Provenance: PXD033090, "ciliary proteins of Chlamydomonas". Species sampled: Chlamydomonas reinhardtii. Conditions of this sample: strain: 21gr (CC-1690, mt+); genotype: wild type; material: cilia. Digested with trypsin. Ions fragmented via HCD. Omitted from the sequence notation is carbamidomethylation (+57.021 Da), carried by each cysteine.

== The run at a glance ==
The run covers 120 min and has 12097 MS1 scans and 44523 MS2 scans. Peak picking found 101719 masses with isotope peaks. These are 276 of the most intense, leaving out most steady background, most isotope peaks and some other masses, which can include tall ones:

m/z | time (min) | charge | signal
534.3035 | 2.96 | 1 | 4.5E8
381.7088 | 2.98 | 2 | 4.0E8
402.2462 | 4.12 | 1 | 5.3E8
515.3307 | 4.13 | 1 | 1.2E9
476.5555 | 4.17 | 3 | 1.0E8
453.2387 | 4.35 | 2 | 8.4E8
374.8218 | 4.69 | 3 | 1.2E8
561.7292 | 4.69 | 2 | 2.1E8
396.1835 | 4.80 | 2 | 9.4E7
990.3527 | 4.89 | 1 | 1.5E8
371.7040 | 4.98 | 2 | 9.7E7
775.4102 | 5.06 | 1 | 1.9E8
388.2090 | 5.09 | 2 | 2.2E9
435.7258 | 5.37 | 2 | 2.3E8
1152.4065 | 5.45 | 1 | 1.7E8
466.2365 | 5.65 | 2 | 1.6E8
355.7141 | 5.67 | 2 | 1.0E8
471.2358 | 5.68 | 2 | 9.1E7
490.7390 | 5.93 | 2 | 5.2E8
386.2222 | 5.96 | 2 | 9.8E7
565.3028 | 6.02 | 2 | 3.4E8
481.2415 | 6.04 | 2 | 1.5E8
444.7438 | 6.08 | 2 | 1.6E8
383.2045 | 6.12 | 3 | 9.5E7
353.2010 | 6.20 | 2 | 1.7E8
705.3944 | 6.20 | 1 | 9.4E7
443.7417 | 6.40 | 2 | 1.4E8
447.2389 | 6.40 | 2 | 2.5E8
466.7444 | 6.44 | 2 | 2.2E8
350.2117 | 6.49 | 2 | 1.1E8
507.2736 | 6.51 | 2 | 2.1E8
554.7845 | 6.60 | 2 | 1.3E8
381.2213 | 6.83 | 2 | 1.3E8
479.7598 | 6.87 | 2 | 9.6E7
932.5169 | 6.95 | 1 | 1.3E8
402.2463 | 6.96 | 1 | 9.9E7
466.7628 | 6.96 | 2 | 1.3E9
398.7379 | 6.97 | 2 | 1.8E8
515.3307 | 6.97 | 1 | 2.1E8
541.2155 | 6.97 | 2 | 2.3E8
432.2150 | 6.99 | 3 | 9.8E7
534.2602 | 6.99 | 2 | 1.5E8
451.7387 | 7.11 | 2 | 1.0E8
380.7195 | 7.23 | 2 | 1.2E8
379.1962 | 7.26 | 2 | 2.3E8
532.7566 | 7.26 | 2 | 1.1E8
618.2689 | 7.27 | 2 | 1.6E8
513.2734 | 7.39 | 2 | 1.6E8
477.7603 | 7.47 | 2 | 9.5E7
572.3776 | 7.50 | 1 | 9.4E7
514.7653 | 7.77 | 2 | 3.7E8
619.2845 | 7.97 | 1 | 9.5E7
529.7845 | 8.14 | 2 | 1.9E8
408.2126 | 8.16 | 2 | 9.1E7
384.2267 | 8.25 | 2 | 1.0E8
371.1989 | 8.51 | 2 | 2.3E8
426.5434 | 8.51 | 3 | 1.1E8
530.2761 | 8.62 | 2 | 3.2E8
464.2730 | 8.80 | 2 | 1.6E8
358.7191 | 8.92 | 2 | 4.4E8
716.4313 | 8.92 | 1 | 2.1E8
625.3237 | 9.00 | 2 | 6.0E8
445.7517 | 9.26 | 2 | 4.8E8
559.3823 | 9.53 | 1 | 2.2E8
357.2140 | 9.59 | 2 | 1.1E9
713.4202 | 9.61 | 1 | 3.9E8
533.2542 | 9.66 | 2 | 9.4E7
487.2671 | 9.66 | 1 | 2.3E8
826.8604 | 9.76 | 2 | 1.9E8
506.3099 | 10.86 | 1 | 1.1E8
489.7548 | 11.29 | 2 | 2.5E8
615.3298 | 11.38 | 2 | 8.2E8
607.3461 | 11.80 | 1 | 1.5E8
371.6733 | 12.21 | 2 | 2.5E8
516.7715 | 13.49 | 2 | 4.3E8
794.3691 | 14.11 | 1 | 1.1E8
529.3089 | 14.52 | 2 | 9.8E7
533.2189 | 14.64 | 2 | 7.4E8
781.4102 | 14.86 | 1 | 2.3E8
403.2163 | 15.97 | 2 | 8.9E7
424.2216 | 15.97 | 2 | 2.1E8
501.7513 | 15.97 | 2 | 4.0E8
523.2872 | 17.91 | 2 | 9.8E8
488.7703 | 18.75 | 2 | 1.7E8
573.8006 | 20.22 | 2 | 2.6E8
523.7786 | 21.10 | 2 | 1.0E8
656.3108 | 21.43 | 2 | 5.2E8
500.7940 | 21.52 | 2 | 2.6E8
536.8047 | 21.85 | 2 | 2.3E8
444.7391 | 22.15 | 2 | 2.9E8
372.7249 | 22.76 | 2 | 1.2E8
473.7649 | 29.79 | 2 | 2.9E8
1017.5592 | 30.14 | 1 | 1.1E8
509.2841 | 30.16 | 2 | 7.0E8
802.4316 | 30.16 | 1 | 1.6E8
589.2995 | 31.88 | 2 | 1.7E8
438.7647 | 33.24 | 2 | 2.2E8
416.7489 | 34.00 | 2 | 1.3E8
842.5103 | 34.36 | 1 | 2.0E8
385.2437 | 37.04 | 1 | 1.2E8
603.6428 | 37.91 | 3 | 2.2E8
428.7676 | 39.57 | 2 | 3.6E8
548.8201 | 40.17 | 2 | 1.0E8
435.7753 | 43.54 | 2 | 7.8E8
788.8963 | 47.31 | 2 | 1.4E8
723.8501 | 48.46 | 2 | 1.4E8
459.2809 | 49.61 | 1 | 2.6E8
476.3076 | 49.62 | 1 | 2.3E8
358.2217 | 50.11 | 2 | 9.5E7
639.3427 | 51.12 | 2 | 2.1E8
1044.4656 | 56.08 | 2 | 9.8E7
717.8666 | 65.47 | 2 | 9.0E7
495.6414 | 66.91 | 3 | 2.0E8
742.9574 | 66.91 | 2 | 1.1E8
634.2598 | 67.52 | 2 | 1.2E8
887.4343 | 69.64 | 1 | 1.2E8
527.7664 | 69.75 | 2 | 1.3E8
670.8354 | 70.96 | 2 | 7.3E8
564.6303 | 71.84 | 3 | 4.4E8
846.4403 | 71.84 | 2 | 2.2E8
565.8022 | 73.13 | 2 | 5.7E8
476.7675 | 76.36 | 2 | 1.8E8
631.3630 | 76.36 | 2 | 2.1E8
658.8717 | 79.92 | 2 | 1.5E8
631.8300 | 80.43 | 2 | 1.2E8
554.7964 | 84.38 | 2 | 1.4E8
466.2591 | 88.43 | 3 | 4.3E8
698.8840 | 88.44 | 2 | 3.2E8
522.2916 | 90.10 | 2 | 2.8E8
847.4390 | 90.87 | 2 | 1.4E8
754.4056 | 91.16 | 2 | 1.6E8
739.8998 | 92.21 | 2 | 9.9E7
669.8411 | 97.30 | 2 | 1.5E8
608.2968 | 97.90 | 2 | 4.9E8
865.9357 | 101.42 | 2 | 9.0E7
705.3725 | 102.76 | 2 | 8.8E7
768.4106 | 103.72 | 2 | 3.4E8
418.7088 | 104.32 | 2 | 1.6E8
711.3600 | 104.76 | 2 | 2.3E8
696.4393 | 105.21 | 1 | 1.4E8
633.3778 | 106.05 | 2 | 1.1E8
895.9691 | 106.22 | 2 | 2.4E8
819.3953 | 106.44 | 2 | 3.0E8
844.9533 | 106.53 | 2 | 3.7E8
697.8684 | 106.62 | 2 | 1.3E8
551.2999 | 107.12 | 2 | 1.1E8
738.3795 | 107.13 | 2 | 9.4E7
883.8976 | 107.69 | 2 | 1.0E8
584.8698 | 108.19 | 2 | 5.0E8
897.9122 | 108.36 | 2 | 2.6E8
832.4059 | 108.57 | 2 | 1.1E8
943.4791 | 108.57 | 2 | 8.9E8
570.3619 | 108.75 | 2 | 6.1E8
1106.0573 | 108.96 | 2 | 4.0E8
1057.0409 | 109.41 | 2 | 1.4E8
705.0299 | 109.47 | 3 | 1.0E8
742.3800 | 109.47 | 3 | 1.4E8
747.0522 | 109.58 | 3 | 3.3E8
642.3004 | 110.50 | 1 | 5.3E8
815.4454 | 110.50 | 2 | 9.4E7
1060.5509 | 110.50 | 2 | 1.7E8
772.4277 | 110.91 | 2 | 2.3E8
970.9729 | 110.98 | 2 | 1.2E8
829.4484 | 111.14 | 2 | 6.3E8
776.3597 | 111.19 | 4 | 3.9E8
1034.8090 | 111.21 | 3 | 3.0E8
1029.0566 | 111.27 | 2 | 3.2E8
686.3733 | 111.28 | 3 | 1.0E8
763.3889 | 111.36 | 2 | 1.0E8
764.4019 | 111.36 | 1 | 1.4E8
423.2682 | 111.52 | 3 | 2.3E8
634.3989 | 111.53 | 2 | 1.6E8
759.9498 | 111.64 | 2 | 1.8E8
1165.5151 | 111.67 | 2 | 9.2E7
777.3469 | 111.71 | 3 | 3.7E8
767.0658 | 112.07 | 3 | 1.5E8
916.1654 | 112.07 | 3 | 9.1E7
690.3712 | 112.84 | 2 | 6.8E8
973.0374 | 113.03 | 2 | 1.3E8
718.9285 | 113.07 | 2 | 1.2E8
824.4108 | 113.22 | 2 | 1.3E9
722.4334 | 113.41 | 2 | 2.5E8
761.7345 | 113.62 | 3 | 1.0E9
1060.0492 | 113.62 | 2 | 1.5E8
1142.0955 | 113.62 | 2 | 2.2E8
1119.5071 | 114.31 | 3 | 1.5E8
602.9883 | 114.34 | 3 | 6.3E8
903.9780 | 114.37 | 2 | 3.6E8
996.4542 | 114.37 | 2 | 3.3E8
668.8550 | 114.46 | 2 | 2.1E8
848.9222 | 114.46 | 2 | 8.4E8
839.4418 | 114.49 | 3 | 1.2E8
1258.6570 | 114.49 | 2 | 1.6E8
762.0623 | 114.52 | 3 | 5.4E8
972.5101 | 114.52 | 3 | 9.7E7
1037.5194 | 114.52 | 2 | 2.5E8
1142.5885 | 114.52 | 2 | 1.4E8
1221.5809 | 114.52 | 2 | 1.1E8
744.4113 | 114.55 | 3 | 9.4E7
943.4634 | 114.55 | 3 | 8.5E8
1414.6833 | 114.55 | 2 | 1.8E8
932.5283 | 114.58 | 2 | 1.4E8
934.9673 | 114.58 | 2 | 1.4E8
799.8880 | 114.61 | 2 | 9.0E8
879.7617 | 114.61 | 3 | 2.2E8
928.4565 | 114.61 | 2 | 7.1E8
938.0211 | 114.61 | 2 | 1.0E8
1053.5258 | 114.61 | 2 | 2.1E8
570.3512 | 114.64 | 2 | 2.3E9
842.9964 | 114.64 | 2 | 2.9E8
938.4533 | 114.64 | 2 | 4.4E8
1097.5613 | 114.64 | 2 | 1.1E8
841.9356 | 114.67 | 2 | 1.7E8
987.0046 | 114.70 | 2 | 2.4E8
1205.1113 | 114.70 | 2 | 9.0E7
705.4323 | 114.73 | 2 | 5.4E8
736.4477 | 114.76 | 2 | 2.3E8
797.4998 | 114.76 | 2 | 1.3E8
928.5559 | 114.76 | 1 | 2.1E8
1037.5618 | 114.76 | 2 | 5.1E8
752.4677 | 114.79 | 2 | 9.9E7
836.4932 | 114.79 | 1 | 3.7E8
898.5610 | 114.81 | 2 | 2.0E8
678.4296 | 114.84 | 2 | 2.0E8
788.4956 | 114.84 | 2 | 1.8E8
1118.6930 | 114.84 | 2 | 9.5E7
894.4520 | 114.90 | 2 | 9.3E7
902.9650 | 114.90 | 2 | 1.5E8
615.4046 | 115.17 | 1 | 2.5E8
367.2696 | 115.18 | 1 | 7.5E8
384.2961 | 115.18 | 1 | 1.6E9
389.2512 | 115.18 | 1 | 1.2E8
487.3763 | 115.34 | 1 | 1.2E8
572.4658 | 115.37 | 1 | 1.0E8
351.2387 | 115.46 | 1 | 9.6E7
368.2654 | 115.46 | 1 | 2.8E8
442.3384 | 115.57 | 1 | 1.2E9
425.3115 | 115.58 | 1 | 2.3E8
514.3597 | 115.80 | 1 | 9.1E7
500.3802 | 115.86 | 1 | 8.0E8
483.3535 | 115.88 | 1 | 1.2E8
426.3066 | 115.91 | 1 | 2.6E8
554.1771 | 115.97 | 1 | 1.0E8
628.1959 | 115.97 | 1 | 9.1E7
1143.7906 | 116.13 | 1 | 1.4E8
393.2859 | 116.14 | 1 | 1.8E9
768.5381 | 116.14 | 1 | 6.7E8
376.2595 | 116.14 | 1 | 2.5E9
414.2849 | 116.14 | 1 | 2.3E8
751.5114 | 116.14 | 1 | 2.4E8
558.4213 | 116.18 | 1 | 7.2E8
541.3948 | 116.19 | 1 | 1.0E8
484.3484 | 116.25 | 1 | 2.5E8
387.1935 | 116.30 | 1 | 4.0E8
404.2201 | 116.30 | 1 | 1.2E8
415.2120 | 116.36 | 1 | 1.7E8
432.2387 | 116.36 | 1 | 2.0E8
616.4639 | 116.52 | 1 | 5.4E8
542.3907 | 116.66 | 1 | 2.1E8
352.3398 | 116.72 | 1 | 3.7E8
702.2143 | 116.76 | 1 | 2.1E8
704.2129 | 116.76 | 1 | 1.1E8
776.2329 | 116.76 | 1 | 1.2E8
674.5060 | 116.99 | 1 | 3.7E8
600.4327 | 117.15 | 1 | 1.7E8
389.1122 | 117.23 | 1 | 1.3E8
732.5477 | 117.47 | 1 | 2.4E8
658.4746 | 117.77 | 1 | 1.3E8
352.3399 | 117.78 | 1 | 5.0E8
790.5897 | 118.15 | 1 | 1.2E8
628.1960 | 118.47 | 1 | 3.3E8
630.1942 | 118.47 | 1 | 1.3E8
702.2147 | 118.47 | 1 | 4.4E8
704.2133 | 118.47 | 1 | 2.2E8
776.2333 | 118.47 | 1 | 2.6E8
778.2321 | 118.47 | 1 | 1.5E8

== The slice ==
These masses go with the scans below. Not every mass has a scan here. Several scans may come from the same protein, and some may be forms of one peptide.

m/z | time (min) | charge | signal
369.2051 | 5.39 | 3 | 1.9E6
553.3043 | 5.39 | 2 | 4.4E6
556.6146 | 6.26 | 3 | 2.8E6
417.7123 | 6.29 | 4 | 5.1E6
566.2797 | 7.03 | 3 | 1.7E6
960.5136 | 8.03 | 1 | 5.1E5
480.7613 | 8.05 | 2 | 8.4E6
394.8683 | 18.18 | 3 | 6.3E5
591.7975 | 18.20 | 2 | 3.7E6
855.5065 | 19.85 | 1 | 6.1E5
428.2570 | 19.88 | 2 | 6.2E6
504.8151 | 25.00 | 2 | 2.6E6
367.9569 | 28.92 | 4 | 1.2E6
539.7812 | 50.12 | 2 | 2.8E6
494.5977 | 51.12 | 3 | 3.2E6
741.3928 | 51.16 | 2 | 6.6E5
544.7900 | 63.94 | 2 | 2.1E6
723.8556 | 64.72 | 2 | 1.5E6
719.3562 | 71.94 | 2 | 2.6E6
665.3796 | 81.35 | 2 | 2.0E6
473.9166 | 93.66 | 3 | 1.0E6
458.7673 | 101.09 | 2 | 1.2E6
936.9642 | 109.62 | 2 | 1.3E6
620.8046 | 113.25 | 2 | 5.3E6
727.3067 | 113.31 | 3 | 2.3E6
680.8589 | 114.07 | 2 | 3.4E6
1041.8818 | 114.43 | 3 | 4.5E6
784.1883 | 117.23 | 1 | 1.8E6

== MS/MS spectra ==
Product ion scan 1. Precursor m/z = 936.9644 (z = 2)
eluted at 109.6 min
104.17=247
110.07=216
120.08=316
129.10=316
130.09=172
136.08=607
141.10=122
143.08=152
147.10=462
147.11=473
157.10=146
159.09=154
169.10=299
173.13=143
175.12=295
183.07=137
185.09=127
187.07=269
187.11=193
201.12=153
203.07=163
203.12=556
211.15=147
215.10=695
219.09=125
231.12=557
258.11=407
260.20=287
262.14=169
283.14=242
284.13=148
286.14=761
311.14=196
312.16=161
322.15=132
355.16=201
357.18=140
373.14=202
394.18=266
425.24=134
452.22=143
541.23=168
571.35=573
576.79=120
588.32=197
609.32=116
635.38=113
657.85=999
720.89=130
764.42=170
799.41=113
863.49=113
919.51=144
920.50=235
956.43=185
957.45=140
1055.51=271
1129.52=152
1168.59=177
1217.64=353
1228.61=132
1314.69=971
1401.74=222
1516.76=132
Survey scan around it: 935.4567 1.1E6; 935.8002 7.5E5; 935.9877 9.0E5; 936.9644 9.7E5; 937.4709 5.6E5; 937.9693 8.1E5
Labelled peaks:
120.08,F immonium
129.10,y1-H2O
130.09,y1-NH3
147.11,y1
187.11,a2
215.10,b2
258.11,int(DAA)
260.20,y2
286.14,b3
355.16,int(PEQ)
357.18,b4
373.14,int(DAAD)
452.22,int(PPEQ)
541.23,b6-H2O
609.32,y10 2+
635.38,y5
657.85,y11 2+
764.42,y6
863.49,y7
1217.64,y10
1314.69,y11
1401.74,y12
1516.76,y13
Leading candidate: VDAADSPPEQVEFEVIK
Confidence in the match: 0.99
Source protein: adenylate kinase (CHLRE_12g519950v5, A0A2K3D425)

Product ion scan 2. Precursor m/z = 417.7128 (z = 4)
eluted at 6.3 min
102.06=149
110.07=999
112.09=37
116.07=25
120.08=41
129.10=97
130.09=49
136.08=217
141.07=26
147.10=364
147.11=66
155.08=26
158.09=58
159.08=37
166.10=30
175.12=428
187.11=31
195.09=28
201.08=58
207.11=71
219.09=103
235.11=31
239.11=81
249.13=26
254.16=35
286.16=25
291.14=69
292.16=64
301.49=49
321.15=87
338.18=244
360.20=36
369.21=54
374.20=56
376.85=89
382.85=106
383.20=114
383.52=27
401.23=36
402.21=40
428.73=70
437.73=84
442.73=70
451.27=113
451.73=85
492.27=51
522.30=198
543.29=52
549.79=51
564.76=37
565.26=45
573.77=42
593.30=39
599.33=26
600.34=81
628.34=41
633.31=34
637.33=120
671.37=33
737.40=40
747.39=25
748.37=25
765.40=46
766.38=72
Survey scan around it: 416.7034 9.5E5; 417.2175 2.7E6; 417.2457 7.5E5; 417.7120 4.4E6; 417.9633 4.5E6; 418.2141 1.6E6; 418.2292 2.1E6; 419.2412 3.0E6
Labelled peaks:
102.06,E immonium
110.07,H immonium
112.09,R-NH3 immonium
136.08,Y immonium
158.09,y1-NH3
175.12,y1
239.11,b2
254.16,int(RP)
301.49,b8 3+
321.15,y2-NH3
338.18,y2
374.20,b7-H2O 2+
382.85,b10 3+
383.20,b7 2+
442.73,b8-H2O 2+
451.27,y3
451.73,b8 2+
522.30,y4
564.76,b10-H2O 2+
565.26,b10-H2O 2+ isotope
573.77,b10 2+
637.33,y5
747.39,b7-H2O
748.37,b7-NH3
765.40,b7
766.38,y6
Leading candidate: HTTTRPAHEDALYR
Confidence in the match: 0.99
Source protein: adenylate kinase (CHLRE_12g519950v5, A0A2K3D425)

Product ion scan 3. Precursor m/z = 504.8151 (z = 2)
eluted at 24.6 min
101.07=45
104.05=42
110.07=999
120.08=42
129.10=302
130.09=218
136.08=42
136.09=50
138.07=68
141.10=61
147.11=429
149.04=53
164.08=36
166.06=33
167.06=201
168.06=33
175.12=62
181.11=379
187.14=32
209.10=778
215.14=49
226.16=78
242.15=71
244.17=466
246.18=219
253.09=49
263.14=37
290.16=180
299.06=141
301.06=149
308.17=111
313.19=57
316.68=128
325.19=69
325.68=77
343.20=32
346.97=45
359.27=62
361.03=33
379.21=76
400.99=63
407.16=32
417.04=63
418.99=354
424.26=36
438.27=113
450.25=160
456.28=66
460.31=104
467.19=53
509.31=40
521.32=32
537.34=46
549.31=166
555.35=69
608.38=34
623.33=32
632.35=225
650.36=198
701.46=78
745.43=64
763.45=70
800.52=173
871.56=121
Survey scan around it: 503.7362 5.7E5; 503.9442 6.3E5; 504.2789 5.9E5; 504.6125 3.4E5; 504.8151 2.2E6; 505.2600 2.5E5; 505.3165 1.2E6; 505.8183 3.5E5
Labelled peaks:
110.07,H immonium
129.10,y1-H2O
130.09,y1-NH3
147.11,y1
181.11,a2
187.14,int(TL-CO)
209.10,b2
215.14,int(TL)
242.15,int(AVA)
246.18,y2
290.16,b3-H2O
308.17,b3
313.19,int(AVAA)
316.68,b7-H2O 2+
325.68,b7 2+
343.20,int(AAVT)
359.27,y3
379.21,b4
450.25,b5
460.31,y4
521.32,a6
549.31,b6
632.35,b7-H2O
650.36,b7
701.46,y7
745.43,b8-H2O
763.45,b8
800.52,y8
871.56,y9
Leading candidate: HAVAAVTLVK
Confidence in the match: 0.99
Source protein: adenylate kinase (CHLRE_12g519950v5, A0A2K3D425)

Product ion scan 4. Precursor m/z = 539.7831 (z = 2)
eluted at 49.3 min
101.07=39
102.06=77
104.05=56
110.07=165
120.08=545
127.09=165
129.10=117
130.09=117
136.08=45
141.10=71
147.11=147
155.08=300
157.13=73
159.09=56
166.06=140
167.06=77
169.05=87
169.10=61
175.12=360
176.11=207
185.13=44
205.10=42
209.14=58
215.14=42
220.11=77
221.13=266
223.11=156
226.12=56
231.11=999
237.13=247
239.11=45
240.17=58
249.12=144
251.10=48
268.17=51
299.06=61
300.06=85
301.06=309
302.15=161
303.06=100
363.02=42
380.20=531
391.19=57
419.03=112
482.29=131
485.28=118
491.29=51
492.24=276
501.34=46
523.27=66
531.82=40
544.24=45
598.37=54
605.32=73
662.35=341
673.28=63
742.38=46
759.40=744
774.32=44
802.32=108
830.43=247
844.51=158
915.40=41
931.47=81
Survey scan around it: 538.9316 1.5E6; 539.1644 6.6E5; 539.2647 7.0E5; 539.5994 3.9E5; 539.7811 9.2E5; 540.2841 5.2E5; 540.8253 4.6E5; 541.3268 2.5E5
Labelled peaks:
120.08,F immonium
127.09,int(PG-CO)
141.10,int(AP-CO)
155.08,int(PG)
169.10,int(AP)
175.12,y1
215.14,int(IT)
221.13,a2
226.12,int(APG)
231.11,b2-H2O
249.12,b2
268.17,int(PGI)
302.15,b3-H2O
380.20,y7 2+
391.19,y3
492.24,y4
605.32,y5
662.35,y6
759.40,y7
830.43,y8
931.47,y9
Leading candidate: FTAPGITTDR
Confidence in the match: 0.99
Source protein: adenylate kinase (CHLRE_12g519950v5, A0A2K3D425)

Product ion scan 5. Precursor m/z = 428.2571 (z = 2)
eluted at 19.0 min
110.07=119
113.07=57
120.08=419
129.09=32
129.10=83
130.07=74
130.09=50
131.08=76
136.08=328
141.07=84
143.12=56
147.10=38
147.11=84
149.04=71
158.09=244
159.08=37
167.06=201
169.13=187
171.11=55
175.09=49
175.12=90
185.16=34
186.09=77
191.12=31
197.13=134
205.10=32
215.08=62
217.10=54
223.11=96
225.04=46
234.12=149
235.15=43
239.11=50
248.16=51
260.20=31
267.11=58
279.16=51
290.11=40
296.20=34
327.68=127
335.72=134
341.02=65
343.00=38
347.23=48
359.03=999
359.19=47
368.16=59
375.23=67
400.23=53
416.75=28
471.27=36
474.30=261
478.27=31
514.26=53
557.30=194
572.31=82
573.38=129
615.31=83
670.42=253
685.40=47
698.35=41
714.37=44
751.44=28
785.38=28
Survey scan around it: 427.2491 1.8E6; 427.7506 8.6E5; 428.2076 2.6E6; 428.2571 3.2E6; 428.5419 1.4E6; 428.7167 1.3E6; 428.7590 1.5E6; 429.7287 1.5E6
Labelled peaks:
158.09,a2
175.12,y1
186.09,b2
335.72,y6 2+
375.23,y3
474.30,y4
573.38,y5
670.42,y6
Leading candidate: NAPVVLSR
Confidence in the match: 0.98
Source protein: adenylate kinase (CHLRE_12g519950v5, A0A2K3D425)
Probably co-isolated: VALTAPGAR (2+, m/z 428.26): b2 171.11, y4 400.23, y5 471.27, y6 572.31, y7 685.40

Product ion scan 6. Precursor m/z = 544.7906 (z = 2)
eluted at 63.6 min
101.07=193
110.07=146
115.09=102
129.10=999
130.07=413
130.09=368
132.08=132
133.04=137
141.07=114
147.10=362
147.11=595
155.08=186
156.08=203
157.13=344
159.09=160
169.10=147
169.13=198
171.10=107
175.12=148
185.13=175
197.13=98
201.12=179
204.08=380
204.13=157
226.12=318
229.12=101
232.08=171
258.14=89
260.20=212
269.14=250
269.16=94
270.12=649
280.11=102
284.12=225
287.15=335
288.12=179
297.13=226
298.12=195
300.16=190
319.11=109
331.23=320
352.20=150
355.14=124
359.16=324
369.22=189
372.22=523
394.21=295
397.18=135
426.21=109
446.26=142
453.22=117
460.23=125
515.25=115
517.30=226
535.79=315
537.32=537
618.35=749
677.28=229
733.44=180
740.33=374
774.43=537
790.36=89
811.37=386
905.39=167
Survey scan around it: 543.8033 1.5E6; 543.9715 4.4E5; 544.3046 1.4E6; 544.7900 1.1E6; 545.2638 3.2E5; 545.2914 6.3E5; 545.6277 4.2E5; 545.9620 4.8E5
Labelled peaks:
101.07,a1
129.10,y1-H2O
130.09,y1-NH3
147.11,y1
159.09,W immonium
258.14,int(GVT)
260.20,y2
287.15,a2
288.12,int(TAD)
297.13,b2-H2O
298.12,b2-NH3
300.16,int(DAI)
331.23,y3
355.14,b3-NH3
359.16,int(TADA)
446.26,y4
453.22,b4-H2O
517.30,y5
535.79,precursor-H2O 2+
618.35,y6
740.33,b7-H2O
774.43,y8
811.37,b8-H2O
Leading candidate: QWGVTADAIK
Confidence in the match: 0.99
Source protein: adenylate kinase (CHLRE_12g519950v5, A0A2K3D425)

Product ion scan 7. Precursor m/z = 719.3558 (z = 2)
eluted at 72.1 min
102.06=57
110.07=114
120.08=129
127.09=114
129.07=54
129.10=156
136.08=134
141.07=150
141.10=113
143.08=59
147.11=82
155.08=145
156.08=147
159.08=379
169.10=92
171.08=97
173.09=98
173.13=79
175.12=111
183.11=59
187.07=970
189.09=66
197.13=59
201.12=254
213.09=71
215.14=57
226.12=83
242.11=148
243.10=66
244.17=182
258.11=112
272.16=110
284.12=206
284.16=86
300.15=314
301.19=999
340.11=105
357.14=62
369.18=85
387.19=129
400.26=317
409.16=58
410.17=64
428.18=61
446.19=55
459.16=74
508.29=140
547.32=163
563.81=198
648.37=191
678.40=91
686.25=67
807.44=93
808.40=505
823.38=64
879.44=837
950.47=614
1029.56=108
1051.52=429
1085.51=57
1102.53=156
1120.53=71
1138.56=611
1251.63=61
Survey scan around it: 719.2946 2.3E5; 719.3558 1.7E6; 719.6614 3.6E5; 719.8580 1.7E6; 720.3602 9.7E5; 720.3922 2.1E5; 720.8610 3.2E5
Labelled peaks:
102.06,E immonium
120.08,F immonium
127.09,int(GP-CO)
129.10,y1-H2O
143.08,int(AA)
147.11,y1
155.08,int(GP)
159.08,a2
171.08,int(ST-H2O)
173.09,int(TA)
173.13,int(IS-CO)
183.11,int(IS-H2O)
187.07,b2
189.09,int(ST)
201.12,int(IS)
244.17,y2
272.16,a3
284.16,y3-NH3
300.15,b3
301.19,y3
369.18,b4-H2O
387.19,b4
400.26,y4
409.16,int(CTF)
547.32,y5
648.37,y6
808.40,y7
879.44,y8
950.47,y9
1051.52,y10
1138.56,y11
1251.63,y12
Leading candidate: GEISTAACTFVGPK
Confidence in the match: 0.99
Source protein: adenylate kinase (CHLRE_12g519950v5, A0A2K3D425)

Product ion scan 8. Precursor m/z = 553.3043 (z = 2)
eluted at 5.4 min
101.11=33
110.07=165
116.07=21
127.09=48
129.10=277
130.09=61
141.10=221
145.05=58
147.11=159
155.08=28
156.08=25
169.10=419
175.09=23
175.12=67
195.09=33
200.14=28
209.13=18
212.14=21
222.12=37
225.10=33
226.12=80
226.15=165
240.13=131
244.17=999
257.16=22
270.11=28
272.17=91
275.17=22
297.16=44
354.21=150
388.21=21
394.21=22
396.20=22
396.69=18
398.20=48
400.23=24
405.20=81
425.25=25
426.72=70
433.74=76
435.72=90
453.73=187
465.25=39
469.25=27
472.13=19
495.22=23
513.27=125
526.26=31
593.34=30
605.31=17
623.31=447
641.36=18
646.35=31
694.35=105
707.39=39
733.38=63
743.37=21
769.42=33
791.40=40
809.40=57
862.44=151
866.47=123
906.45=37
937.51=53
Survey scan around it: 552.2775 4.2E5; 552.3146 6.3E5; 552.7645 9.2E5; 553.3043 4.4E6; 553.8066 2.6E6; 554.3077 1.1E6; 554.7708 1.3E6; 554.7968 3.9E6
Labelled peaks:
101.11,K immonium
127.09,int(PG-CO)
129.10,y1-H2O
130.09,y1-NH3
141.10,a2
147.11,y1
155.08,int(PG)
169.10,b2
200.14,int(AK)
212.14,a3
222.12,b3-H2O
226.12,int(APG)
226.15,y2-H2O
240.13,b3
244.17,y2
257.16,int(GAK)
270.11,int(PGD)
297.16,int(APGA)
354.21,int(PGAK)
394.21,b5
398.20,y4-H2O
433.74,y9 2+
465.25,b6
513.27,y5
593.34,b7
641.36,y6
769.42,y8
862.44,b10
866.47,y9
937.51,y10
Leading candidate: APAPGAKPGDPK
Confidence in the match: 0.99
Source protein: adenylate kinase (CHLRE_12g519950v5, A0A2K3D425)

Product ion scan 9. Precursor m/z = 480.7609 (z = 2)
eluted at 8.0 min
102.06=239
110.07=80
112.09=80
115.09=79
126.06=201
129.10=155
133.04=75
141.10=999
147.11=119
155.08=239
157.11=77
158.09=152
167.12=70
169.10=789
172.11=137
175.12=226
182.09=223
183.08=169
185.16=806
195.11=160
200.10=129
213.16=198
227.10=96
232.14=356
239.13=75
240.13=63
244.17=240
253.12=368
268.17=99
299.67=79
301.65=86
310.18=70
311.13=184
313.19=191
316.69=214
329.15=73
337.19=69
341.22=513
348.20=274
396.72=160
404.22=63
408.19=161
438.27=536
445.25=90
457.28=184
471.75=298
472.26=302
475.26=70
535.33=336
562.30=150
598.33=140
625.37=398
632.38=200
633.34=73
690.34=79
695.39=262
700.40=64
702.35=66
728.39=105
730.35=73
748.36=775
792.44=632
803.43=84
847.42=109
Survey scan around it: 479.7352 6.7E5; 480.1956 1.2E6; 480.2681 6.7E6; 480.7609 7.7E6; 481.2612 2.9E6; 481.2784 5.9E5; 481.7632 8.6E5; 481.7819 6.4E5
Labelled peaks:
102.06,E immonium
129.10,y1-H2O
147.11,y1
172.11,a2
182.09,b2-H2O
183.08,b2-NH3
200.10,b2
244.17,y2
268.17,y5 2+
311.13,b3-H2O
316.69,y6 2+
329.15,b3
341.22,y3
408.19,b4-H2O
438.27,y4
471.75,precursor-H2O 2+
472.26,precursor-H2O 2+ isotope
535.33,y5
632.38,y6
Leading candidate: QAEPPPPPK
Confidence in the match: 0.99
Source protein: adenylate kinase (CHLRE_12g519950v5, A0A2K3D425)

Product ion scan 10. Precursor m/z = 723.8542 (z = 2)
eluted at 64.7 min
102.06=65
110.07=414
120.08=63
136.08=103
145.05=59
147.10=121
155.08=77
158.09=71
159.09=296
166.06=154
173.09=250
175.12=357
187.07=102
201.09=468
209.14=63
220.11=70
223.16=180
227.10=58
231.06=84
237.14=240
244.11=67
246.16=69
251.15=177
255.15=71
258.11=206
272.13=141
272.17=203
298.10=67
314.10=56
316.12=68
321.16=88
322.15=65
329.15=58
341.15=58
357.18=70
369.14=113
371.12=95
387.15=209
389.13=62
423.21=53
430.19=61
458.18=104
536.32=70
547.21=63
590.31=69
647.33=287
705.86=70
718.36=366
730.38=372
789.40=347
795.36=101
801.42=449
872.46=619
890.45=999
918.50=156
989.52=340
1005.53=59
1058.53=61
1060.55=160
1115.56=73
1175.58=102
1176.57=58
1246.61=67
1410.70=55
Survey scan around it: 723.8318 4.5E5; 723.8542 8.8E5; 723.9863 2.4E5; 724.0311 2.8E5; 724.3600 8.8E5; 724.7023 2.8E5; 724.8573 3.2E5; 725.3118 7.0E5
Labelled peaks:
102.06,E immonium
158.09,y1-NH3
159.09,W immonium
173.09,a2
175.12,y1
187.07,int(AD)
201.09,b2
244.11,int(GW)
258.11,int(ADA)
272.13,b3
298.10,int(EAD-H2O)
316.12,int(EAD)
357.18,int(ADAV)
369.14,b4-H2O
387.15,b4
590.31,y5
647.33,y6
718.36,y7
789.40,y8
890.45,y9
989.52,y10
1060.55,y11
1175.58,y12
1246.61,y13
Leading candidate: AEADAVTAAGGWATR
Confidence in the match: 0.99
Source protein: adenylate kinase (CHLRE_12g519950v5, A0A2K3D425)
Probably co-isolated: DDTGWAAGSSNLPR (2+, m/z 723.83): b2 231.06, y2 272.17, b4 389.13, y7 730.38, y8 801.42, y9 872.46, y11 1115.56

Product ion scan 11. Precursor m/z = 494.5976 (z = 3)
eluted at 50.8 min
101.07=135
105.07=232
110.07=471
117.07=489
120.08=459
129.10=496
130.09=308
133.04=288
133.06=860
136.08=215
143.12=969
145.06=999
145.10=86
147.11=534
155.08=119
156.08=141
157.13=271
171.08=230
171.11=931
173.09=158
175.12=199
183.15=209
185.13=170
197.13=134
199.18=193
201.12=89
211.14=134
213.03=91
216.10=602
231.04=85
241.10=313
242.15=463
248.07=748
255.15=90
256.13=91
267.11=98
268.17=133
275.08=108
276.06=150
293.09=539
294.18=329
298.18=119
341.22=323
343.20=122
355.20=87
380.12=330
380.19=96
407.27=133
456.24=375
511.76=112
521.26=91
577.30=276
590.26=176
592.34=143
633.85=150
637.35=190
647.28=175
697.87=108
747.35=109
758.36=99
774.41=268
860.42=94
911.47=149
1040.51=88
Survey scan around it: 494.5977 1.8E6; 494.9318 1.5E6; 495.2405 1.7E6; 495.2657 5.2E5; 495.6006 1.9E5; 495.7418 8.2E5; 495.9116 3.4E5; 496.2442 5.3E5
Labelled peaks:
110.07,H immonium
117.07,a2
120.08,F immonium
129.10,y1-H2O
130.09,y1-NH3
145.06,b2
147.11,y1
216.10,b3
242.15,int(GAL)
294.18,y2
380.19,int(LEH)
407.27,y3
456.24,y7 2+
511.76,y8-H2O 2+
577.30,y9 2+
633.85,y10 2+
637.35,y5
697.87,y12 2+
774.41,y6
911.47,y7
1040.51,y8
Leading candidate: SGALLEHHTELFK
Confidence in the match: 0.99
Source protein: adenylate kinase (CHLRE_12g519950v5, A0A2K3D425)

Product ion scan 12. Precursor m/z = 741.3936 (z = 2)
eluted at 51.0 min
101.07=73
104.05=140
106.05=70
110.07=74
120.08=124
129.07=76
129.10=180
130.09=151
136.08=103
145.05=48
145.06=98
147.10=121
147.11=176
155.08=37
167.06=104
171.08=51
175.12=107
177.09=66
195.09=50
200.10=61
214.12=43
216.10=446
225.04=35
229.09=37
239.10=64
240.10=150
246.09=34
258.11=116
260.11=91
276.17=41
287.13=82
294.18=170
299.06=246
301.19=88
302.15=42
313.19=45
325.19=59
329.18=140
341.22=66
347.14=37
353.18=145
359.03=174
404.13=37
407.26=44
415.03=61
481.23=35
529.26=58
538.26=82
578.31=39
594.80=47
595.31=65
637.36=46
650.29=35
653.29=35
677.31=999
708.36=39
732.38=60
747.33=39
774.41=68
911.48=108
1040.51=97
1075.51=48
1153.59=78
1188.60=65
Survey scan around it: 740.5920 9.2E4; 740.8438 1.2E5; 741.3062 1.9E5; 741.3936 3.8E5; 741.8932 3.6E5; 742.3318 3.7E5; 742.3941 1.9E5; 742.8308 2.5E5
The same neutral mass as scan 11, in a different charge state and at about the same time. Shared peaks include scan 11's b3, y1, y2, y3, y5, y6, y7 and y8.
Labelled peaks:
110.07,H immonium
120.08,F immonium
129.10,y1-H2O
130.09,y1-NH3
145.06,b2
147.11,y1
216.10,b3
276.17,y2-H2O
294.18,y2
301.19,a4
329.18,b4
407.26,y3
529.26,b10-H2O 2+
538.26,b10 2+
594.80,b11 2+
595.31,b11 2+ isotope
637.36,y5
708.36,b7
732.38,precursor-H2O 2+
774.41,y6
911.48,y7
1040.51,y8
1075.51,b10
1153.59,y9
1188.60,b11
Leading candidate: SGALLEHHTELFK
Confidence in the match: 0.99
Source protein: adenylate kinase (CHLRE_12g519950v5, A0A2K3D425)

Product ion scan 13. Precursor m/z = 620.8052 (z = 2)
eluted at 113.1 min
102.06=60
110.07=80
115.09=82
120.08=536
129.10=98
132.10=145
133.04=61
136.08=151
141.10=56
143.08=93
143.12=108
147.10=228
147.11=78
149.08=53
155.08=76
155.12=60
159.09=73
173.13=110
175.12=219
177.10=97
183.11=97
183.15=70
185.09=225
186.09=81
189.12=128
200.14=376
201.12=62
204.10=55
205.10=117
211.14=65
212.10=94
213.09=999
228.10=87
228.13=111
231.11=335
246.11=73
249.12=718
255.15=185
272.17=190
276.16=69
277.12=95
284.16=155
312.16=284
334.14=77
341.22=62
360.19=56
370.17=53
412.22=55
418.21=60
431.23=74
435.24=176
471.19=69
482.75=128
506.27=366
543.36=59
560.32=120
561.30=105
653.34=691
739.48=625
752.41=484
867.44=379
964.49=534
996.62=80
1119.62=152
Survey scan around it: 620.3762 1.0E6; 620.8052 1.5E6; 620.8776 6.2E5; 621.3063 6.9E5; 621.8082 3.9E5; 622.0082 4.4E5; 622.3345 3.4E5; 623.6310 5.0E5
Labelled peaks:
102.06,a1
120.08,F immonium
136.08,Y immonium
175.12,y1
185.09,int(PD-CO)
213.09,int(PD)
249.12,a2
255.15,y2-NH3
272.17,y2
277.12,b2
312.16,int(PDV)
418.21,y3-NH3
435.24,y3
471.19,b4-H2O
482.75,y8 2+
506.27,y4
653.34,y5
752.41,y6
867.44,y7
964.49,y8
Leading candidate: EFPDVFAYPR
Confidence in the match: 0.99
Source protein: adenylate kinase (CHLRE_12g519950v5, A0A2K3D425)

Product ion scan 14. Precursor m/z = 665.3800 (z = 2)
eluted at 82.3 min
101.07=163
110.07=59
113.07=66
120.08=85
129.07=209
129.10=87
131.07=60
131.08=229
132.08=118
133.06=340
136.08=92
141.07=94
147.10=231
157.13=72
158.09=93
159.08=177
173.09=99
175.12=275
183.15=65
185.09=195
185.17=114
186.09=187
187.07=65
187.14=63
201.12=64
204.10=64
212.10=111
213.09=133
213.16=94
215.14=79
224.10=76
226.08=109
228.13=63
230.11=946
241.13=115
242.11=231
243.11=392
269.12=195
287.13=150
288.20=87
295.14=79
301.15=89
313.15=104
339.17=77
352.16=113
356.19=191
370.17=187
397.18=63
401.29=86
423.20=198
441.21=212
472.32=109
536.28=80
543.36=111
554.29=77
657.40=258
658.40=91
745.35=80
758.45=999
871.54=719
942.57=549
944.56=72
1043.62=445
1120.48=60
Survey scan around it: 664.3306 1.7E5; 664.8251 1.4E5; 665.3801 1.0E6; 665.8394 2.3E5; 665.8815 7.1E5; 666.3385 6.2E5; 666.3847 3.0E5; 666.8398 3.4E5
Labelled peaks:
101.07,a2
129.07,b2
131.08,int(GT-CO)
141.07,int(GT-H2O)
158.09,a3
159.08,int(GT)
173.09,int(TA)
175.12,y1
186.09,b3
187.14,int(IT-CO)
212.10,int(AGT-H2O)
215.14,int(IT)
230.11,int(AGT)
269.12,b4-H2O
287.13,b4
288.20,y2
370.17,b5-H2O
401.29,y3
441.21,b6-H2O
472.32,y4
543.36,y5
554.29,b7-H2O
657.40,y6
758.45,y7
871.54,y8
942.57,y9
1043.62,y10
Leading candidate: GAGTTAITNAALLR
Confidence in the match: 0.99
Source protein: adenylate kinase (CHLRE_12g519950v5, A0A2K3D425)

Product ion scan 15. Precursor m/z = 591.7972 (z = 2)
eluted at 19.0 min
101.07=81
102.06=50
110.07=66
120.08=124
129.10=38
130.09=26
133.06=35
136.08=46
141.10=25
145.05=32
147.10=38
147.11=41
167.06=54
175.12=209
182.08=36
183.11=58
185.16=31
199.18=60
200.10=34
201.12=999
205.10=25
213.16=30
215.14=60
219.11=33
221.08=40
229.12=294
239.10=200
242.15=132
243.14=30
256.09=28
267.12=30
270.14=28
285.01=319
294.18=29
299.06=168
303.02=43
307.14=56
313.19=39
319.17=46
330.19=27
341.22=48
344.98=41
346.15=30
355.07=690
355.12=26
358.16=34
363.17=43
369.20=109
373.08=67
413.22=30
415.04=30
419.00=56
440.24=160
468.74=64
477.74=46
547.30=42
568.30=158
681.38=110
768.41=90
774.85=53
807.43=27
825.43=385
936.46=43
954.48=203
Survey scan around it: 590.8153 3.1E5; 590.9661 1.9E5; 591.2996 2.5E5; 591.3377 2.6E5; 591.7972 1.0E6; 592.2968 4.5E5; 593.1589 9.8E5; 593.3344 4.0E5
Labelled peaks:
101.07,Q immonium
102.06,E immonium
110.07,H immonium
175.12,y1
200.10,int(QA)
201.12,a2
215.14,int(LE-CO)
229.12,b2
242.15,int(LQ)
243.14,int(LE)
313.19,int(LQA)
358.16,b3
369.20,y3
413.22,y8 2+
440.24,y4
468.74,y9-H2O 2+
477.74,y9 2+
568.30,y5
681.38,y6
768.41,y7
807.43,y8-H2O
825.43,y8
936.46,y9-H2O
954.48,y9
Leading candidate: DLEGSLQAGHR
Confidence in the match: 0.99
Source protein: adenylate kinase (CHLRE_12g519950v5, A0A2K3D425)

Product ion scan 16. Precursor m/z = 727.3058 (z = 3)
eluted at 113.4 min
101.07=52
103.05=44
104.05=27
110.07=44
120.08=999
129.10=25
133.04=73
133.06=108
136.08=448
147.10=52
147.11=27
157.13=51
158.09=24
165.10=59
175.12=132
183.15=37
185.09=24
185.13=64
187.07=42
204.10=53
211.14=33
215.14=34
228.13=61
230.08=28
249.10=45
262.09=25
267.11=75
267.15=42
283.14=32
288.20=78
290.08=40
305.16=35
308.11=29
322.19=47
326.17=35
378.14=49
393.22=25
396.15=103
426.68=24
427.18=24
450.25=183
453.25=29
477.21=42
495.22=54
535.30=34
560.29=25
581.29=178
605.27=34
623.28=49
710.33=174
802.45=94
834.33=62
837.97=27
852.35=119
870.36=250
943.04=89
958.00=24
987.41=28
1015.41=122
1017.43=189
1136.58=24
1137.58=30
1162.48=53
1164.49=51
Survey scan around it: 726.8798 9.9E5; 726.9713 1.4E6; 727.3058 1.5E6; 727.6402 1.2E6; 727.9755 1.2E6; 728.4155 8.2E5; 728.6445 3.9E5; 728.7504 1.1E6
Labelled peaks:
101.07,Q immonium
104.05,M immonium
110.07,H immonium
120.08,F immonium
133.04,C(cam) immonium
136.08,Y immonium
158.09,y1-NH3
175.12,y1
228.13,int(VQ)
230.08,int(GGD)
249.10,b2-H2O
262.09,int(CE-CO)
267.11,b2
290.08,int(CE)
305.16,y2-NH3
308.11,int(FC)
322.19,y2
378.14,b3-H2O
393.22,y3
396.15,b3
426.68,b8 2+
450.25,y4
477.21,b4-H2O
495.22,b4
581.29,y5
605.27,b5-H2O
623.28,b5
710.33,y6
834.33,b8-H2O
852.35,b8
870.36,y7
987.41,a9
1015.41,b9
1017.43,y8
1162.48,b10
1164.49,y9
Leading candidate: EHEVQGGDYFFCEMGAFR isolated at M+1
Confidence in the match: 0.99
Source protein: adenylate kinase (CHLRE_12g519950v5, A0A2K3D425)

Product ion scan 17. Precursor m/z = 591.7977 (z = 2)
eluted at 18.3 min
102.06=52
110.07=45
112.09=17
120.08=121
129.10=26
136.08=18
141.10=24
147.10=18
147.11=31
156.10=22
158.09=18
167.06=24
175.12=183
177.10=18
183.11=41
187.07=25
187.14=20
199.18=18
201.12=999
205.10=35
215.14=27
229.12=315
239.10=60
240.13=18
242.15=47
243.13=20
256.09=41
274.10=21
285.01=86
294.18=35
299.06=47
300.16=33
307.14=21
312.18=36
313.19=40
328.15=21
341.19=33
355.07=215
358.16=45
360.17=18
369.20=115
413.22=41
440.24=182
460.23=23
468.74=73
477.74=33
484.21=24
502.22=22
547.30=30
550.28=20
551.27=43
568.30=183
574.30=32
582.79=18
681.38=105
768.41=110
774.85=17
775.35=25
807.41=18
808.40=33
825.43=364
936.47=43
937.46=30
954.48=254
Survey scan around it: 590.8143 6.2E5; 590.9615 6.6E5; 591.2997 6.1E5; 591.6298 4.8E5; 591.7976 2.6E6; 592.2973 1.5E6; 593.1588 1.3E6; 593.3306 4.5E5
The same precursor as scan 15. The peaks in common include that scan's y4, y5, y6, y7, y8, y8 2+, y9 and y9 2+.
Labelled peaks:
102.06,E immonium
110.07,H immonium
112.09,R-NH3 immonium
158.09,y1-NH3
175.12,y1
187.07,int(EG)
201.12,a2
215.14,int(LE-CO)
229.12,b2
242.15,int(LQ)
243.13,int(LE)
256.09,int(EGS-H2O)
274.10,int(EGS)
300.16,int(LEG)
312.18,y2
313.19,int(LQA)
358.16,b3
369.20,y3
413.22,y8 2+
440.24,y4
468.74,y9-H2O 2+
477.74,y9 2+
484.21,b5-H2O
502.22,b5
551.27,y5-NH3
568.30,y5
582.79,precursor-H2O 2+
681.38,y6
768.41,y7
808.40,y8-NH3
825.43,y8
936.47,y9-H2O
937.46,y9-NH3
954.48,y9
Leading candidate: DLEGSLQAGHR
Confidence in the match: 0.99
Source protein: adenylate kinase (CHLRE_12g519950v5, A0A2K3D425)

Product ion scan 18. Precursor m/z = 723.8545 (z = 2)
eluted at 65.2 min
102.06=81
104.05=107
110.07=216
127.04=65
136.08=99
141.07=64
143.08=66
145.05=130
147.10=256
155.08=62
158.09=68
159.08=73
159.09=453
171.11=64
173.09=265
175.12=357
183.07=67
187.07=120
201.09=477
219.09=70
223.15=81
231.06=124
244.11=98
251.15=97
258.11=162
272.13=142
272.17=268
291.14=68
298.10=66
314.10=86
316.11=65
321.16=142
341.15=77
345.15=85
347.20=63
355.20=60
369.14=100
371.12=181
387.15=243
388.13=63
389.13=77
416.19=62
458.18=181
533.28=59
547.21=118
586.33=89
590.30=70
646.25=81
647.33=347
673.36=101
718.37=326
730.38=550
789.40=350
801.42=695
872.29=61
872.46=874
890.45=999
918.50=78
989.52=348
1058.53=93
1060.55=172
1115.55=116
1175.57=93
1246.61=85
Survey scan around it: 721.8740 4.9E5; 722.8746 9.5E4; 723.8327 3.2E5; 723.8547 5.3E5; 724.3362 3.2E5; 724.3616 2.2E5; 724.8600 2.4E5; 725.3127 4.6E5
The same precursor as scan 10. Recurring here: that scan's y6, y7, y8, y9, y10, y11, y12 and y13.
Labelled peaks:
102.06,E immonium
143.08,int(AA)
158.09,y1-NH3
159.08,int(AD-CO)
159.09,W immonium
171.11,int(AV)
173.09,a2
175.12,y1
187.07,int(AD)
201.09,b2
244.11,int(GW)
258.11,int(ADA)
272.13,b3
298.10,int(EAD-H2O)
316.11,int(EAD)
347.20,y3
369.14,b4-H2O
387.15,b4
416.19,int(GWAT)
458.18,b5
533.28,y4
590.30,y5
647.33,y6
718.37,y7
789.40,y8
890.45,y9
989.52,y10
1060.55,y11
1175.57,y12
1246.61,y13
Leading candidate: AEADAVTAAGGWATR
Confidence in the match: 0.99
Source protein: adenylate kinase (CHLRE_12g519950v5, A0A2K3D425)
Probably co-isolated: DDTGWAAGSSNLPR (2+, m/z 723.83): b2 231.06, y2 272.17, b4 389.13, y5 586.33, b6 646.25, y7 730.38, y8 801.42, y9 872.46

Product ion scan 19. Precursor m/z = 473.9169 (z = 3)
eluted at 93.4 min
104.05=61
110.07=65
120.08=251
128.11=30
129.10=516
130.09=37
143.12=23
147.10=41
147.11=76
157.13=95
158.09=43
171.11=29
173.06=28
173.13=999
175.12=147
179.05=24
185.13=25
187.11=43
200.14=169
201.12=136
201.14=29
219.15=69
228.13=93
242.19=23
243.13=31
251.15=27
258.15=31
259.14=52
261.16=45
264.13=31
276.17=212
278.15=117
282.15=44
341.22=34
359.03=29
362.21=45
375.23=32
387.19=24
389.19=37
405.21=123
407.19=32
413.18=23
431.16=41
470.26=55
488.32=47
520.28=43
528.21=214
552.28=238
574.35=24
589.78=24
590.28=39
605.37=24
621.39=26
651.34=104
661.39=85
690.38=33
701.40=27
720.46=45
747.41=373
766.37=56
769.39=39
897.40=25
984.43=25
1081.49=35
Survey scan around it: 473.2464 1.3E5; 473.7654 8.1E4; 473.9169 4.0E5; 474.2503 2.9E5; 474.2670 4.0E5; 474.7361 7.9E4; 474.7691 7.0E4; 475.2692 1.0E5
Labelled peaks:
104.05,M immonium
120.08,F immonium
158.09,y1-NH3
175.12,y1
242.19,b2
259.14,y2-NH3
264.13,int(PPS-H2O)
276.17,y2
282.15,int(PPS)
387.19,y3-H2O
405.21,y3
413.18,int(PPSM)
431.16,int(PSMD)
528.21,int(PPSMD)
552.28,y4
589.78,y10 2+
651.34,y5
766.37,y6
769.39,b7
897.40,y7
984.43,y8
1081.49,y9
Leading candidate: LKPPSMDVFETR
Confidence in the match: 0.99
Source protein: adenylate kinase (CHLRE_12g519950v5, A0A2K3D425)

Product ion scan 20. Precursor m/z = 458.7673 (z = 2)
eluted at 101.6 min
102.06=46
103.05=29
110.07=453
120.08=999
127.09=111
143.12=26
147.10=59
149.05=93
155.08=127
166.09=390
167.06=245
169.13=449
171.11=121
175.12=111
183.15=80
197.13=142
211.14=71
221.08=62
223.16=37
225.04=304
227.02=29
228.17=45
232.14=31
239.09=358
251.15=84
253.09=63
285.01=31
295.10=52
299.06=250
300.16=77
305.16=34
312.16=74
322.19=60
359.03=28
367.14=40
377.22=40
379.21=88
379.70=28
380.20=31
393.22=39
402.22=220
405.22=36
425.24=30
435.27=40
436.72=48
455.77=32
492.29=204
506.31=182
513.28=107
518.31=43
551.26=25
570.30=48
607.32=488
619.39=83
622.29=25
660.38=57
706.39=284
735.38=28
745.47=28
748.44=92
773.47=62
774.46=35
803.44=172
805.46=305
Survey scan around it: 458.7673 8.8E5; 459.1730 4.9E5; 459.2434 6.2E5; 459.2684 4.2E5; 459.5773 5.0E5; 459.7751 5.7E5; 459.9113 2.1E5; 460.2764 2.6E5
Labelled peaks:
120.08,F immonium
175.12,y1
183.15,a2
211.14,b2
232.14,y2
312.16,int(PVD)
379.21,y3
393.22,y7-H2O 2+
402.22,y7 2+
425.24,b4
492.29,y4
607.32,y5
706.39,y6
803.44,y7
Leading candidate: IPVDLFGR
Confidence in the match: 0.99
Source protein: adenylate kinase (CHLRE_12g519950v5, A0A2K3D425)

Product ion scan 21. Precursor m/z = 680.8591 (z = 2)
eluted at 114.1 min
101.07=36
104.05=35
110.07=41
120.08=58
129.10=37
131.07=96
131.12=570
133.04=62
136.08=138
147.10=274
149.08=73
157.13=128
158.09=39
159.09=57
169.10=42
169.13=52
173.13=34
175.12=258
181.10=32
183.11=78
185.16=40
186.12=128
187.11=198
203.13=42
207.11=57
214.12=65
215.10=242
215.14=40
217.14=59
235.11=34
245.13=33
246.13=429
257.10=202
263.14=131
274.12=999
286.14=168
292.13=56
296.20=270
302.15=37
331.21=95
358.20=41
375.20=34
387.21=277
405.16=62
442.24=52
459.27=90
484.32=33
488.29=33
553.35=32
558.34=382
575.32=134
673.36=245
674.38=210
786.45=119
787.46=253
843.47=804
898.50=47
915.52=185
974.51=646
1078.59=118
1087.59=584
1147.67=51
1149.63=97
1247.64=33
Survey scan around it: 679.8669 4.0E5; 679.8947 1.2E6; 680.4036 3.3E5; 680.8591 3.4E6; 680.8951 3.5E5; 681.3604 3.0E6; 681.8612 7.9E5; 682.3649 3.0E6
Labelled peaks:
101.07,Q immonium
104.05,M immonium
133.04,C(cam) immonium
158.09,y1-NH3
175.12,y1
187.11,int(DV-CO)
215.10,int(DV)
217.14,int(LM-CO)
245.13,int(LM)
246.13,a2
274.12,b2
286.14,int(GLD)
302.15,int(LMG)
331.21,y3
387.21,b3
405.16,int(CLM)
442.24,y4-NH3
459.27,y4
558.34,y5
673.36,y6
786.45,y7
843.47,y8
974.51,y9
1087.59,y10
Leading candidate: LCLMGLDVQGVR
Confidence in the match: 0.99
Source protein: adenylate kinase (CHLRE_12g519950v5, A0A2K3D425)

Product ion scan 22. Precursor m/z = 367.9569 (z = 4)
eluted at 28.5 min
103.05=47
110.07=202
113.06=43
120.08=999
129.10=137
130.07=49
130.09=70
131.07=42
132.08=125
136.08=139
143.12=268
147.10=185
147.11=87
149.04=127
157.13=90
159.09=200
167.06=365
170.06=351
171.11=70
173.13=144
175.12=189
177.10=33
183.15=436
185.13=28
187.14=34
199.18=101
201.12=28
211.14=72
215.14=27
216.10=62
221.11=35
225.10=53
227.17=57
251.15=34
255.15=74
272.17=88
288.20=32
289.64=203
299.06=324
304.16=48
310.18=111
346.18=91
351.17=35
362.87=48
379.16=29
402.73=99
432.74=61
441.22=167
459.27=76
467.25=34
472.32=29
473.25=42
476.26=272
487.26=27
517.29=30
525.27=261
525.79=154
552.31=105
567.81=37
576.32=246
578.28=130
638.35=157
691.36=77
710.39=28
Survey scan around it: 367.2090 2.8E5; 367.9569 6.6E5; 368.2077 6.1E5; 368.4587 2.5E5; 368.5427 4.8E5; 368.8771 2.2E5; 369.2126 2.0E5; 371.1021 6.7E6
Labelled peaks:
110.07,H immonium
120.08,F immonium
175.12,y1
177.10,a2
255.15,y2-NH3
272.17,y2
432.74,y7 2+
467.25,y8-H2O 2+
476.26,y8 2+
517.29,y9-NH3 2+
525.79,y9 2+
567.81,y10-NH3 2+
576.32,y10 2+
710.39,y6-NH3
Leading candidate: FGLTVSHTTRPPR
Confidence in the match: 0.99
Source protein: adenylate kinase (CHLRE_12g519950v5, A0A2K3D425)

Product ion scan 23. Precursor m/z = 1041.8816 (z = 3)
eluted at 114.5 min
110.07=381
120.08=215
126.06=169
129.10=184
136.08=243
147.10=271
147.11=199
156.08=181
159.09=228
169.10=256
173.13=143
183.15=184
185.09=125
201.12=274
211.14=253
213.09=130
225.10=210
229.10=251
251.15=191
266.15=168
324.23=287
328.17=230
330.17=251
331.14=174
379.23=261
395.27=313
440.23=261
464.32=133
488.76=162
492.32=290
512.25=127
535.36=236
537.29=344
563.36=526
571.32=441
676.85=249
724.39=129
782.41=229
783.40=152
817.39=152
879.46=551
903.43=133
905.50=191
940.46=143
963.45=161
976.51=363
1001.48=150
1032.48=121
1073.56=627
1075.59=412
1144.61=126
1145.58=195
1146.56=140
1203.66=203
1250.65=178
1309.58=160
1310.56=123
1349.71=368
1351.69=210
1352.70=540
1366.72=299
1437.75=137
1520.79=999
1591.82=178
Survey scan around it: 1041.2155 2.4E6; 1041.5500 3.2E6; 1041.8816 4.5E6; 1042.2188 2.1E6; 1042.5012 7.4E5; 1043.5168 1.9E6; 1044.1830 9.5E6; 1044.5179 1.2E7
Labelled peaks:
129.10,y1-H2O
147.11,y1
266.15,int(APP)
328.17,int(VPM)
440.23,y9 2+
488.76,y10 2+
512.25,b4
537.29,y11 2+
724.39,b6
782.41,y8
879.46,y9
976.51,y10
1073.56,y11
1144.61,y12
1250.65,b11
1349.71,b12
Leading candidate: RPEELVLNSPDVPMVTTVAPPPPPEPTGGK isolated at M+2
Confidence in the match: 0.90
Source protein: adenylate kinase (CHLRE_12g519950v5, A0A2K3D425)

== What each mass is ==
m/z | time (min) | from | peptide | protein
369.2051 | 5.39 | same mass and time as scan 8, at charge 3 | APAPGAKPGDPK | adenylate kinase (A0A2K3D425)
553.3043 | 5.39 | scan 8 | APAPGAKPGDPK | adenylate kinase (A0A2K3D425)
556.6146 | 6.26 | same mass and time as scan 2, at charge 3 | HTTTRPAHEDALYR | adenylate kinase (A0A2K3D425)
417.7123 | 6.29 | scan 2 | HTTTRPAHEDALYR | adenylate kinase (A0A2K3D425)
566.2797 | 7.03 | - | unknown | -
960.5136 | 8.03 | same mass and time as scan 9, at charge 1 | QAEPPPPPK | adenylate kinase (A0A2K3D425)
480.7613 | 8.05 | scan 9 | QAEPPPPPK | adenylate kinase (A0A2K3D425)
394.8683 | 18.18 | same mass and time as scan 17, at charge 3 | DLEGSLQAGHR | adenylate kinase (A0A2K3D425)
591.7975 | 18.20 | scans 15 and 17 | DLEGSLQAGHR | adenylate kinase (A0A2K3D425)
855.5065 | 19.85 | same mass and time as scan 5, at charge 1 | NAPVVLSR | adenylate kinase (A0A2K3D425)
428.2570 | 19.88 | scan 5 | NAPVVLSR | adenylate kinase (A0A2K3D425)
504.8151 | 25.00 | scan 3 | HAVAAVTLVK | adenylate kinase (A0A2K3D425)
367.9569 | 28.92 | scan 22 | FGLTVSHTTRPPR | adenylate kinase (A0A2K3D425)
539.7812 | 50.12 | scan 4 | FTAPGITTDR | adenylate kinase (A0A2K3D425)
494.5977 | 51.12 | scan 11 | SGALLEHHTELFK | adenylate kinase (A0A2K3D425)
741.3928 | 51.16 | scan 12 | SGALLEHHTELFK | adenylate kinase (A0A2K3D425)
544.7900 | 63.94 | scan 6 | QWGVTADAIK | adenylate kinase (A0A2K3D425)
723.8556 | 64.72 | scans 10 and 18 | AEADAVTAAGGWATR | adenylate kinase (A0A2K3D425)
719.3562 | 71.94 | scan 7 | GEISTAACTFVGPK | adenylate kinase (A0A2K3D425)
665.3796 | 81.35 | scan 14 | GAGTTAITNAALLR | adenylate kinase (A0A2K3D425)
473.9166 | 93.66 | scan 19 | LKPPSMDVFETR | adenylate kinase (A0A2K3D425)
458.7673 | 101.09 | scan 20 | IPVDLFGR | adenylate kinase (A0A2K3D425)
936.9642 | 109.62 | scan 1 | VDAADSPPEQVEFEVIK | adenylate kinase (A0A2K3D425)
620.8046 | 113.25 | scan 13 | EFPDVFAYPR | adenylate kinase (A0A2K3D425)
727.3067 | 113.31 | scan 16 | EHEVQGGDYFFCEMGAFR isolated at M+1 | adenylate kinase (A0A2K3D425)
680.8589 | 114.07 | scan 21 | LCLMGLDVQGVR | adenylate kinase (A0A2K3D425)
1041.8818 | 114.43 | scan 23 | RPEELVLNSPDVPMVTTVAPPPPPEPTGGK isolated at M+2 | adenylate kinase (A0A2K3D425)
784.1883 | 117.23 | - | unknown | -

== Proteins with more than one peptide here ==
- Scans 1, 2, 3, 4, 5, 6, 7, 8, 9, 10, 11, 12, 13, 14, 15, 16, 17, 18, 19, 20, 21, 22 and 23: 20 peptides of adenylate kinase (CHLRE_12g519950v5, A0A2K3D425). These scans cover residues 5-16, 72-101, 112-130, 195-202, 286-295, 332-362, 402-413, 570-610, 638-650, 657-666, 699-710, 778-786, 815-824, 829-842, 863-876 and 1070-1084 of its 2540 residues.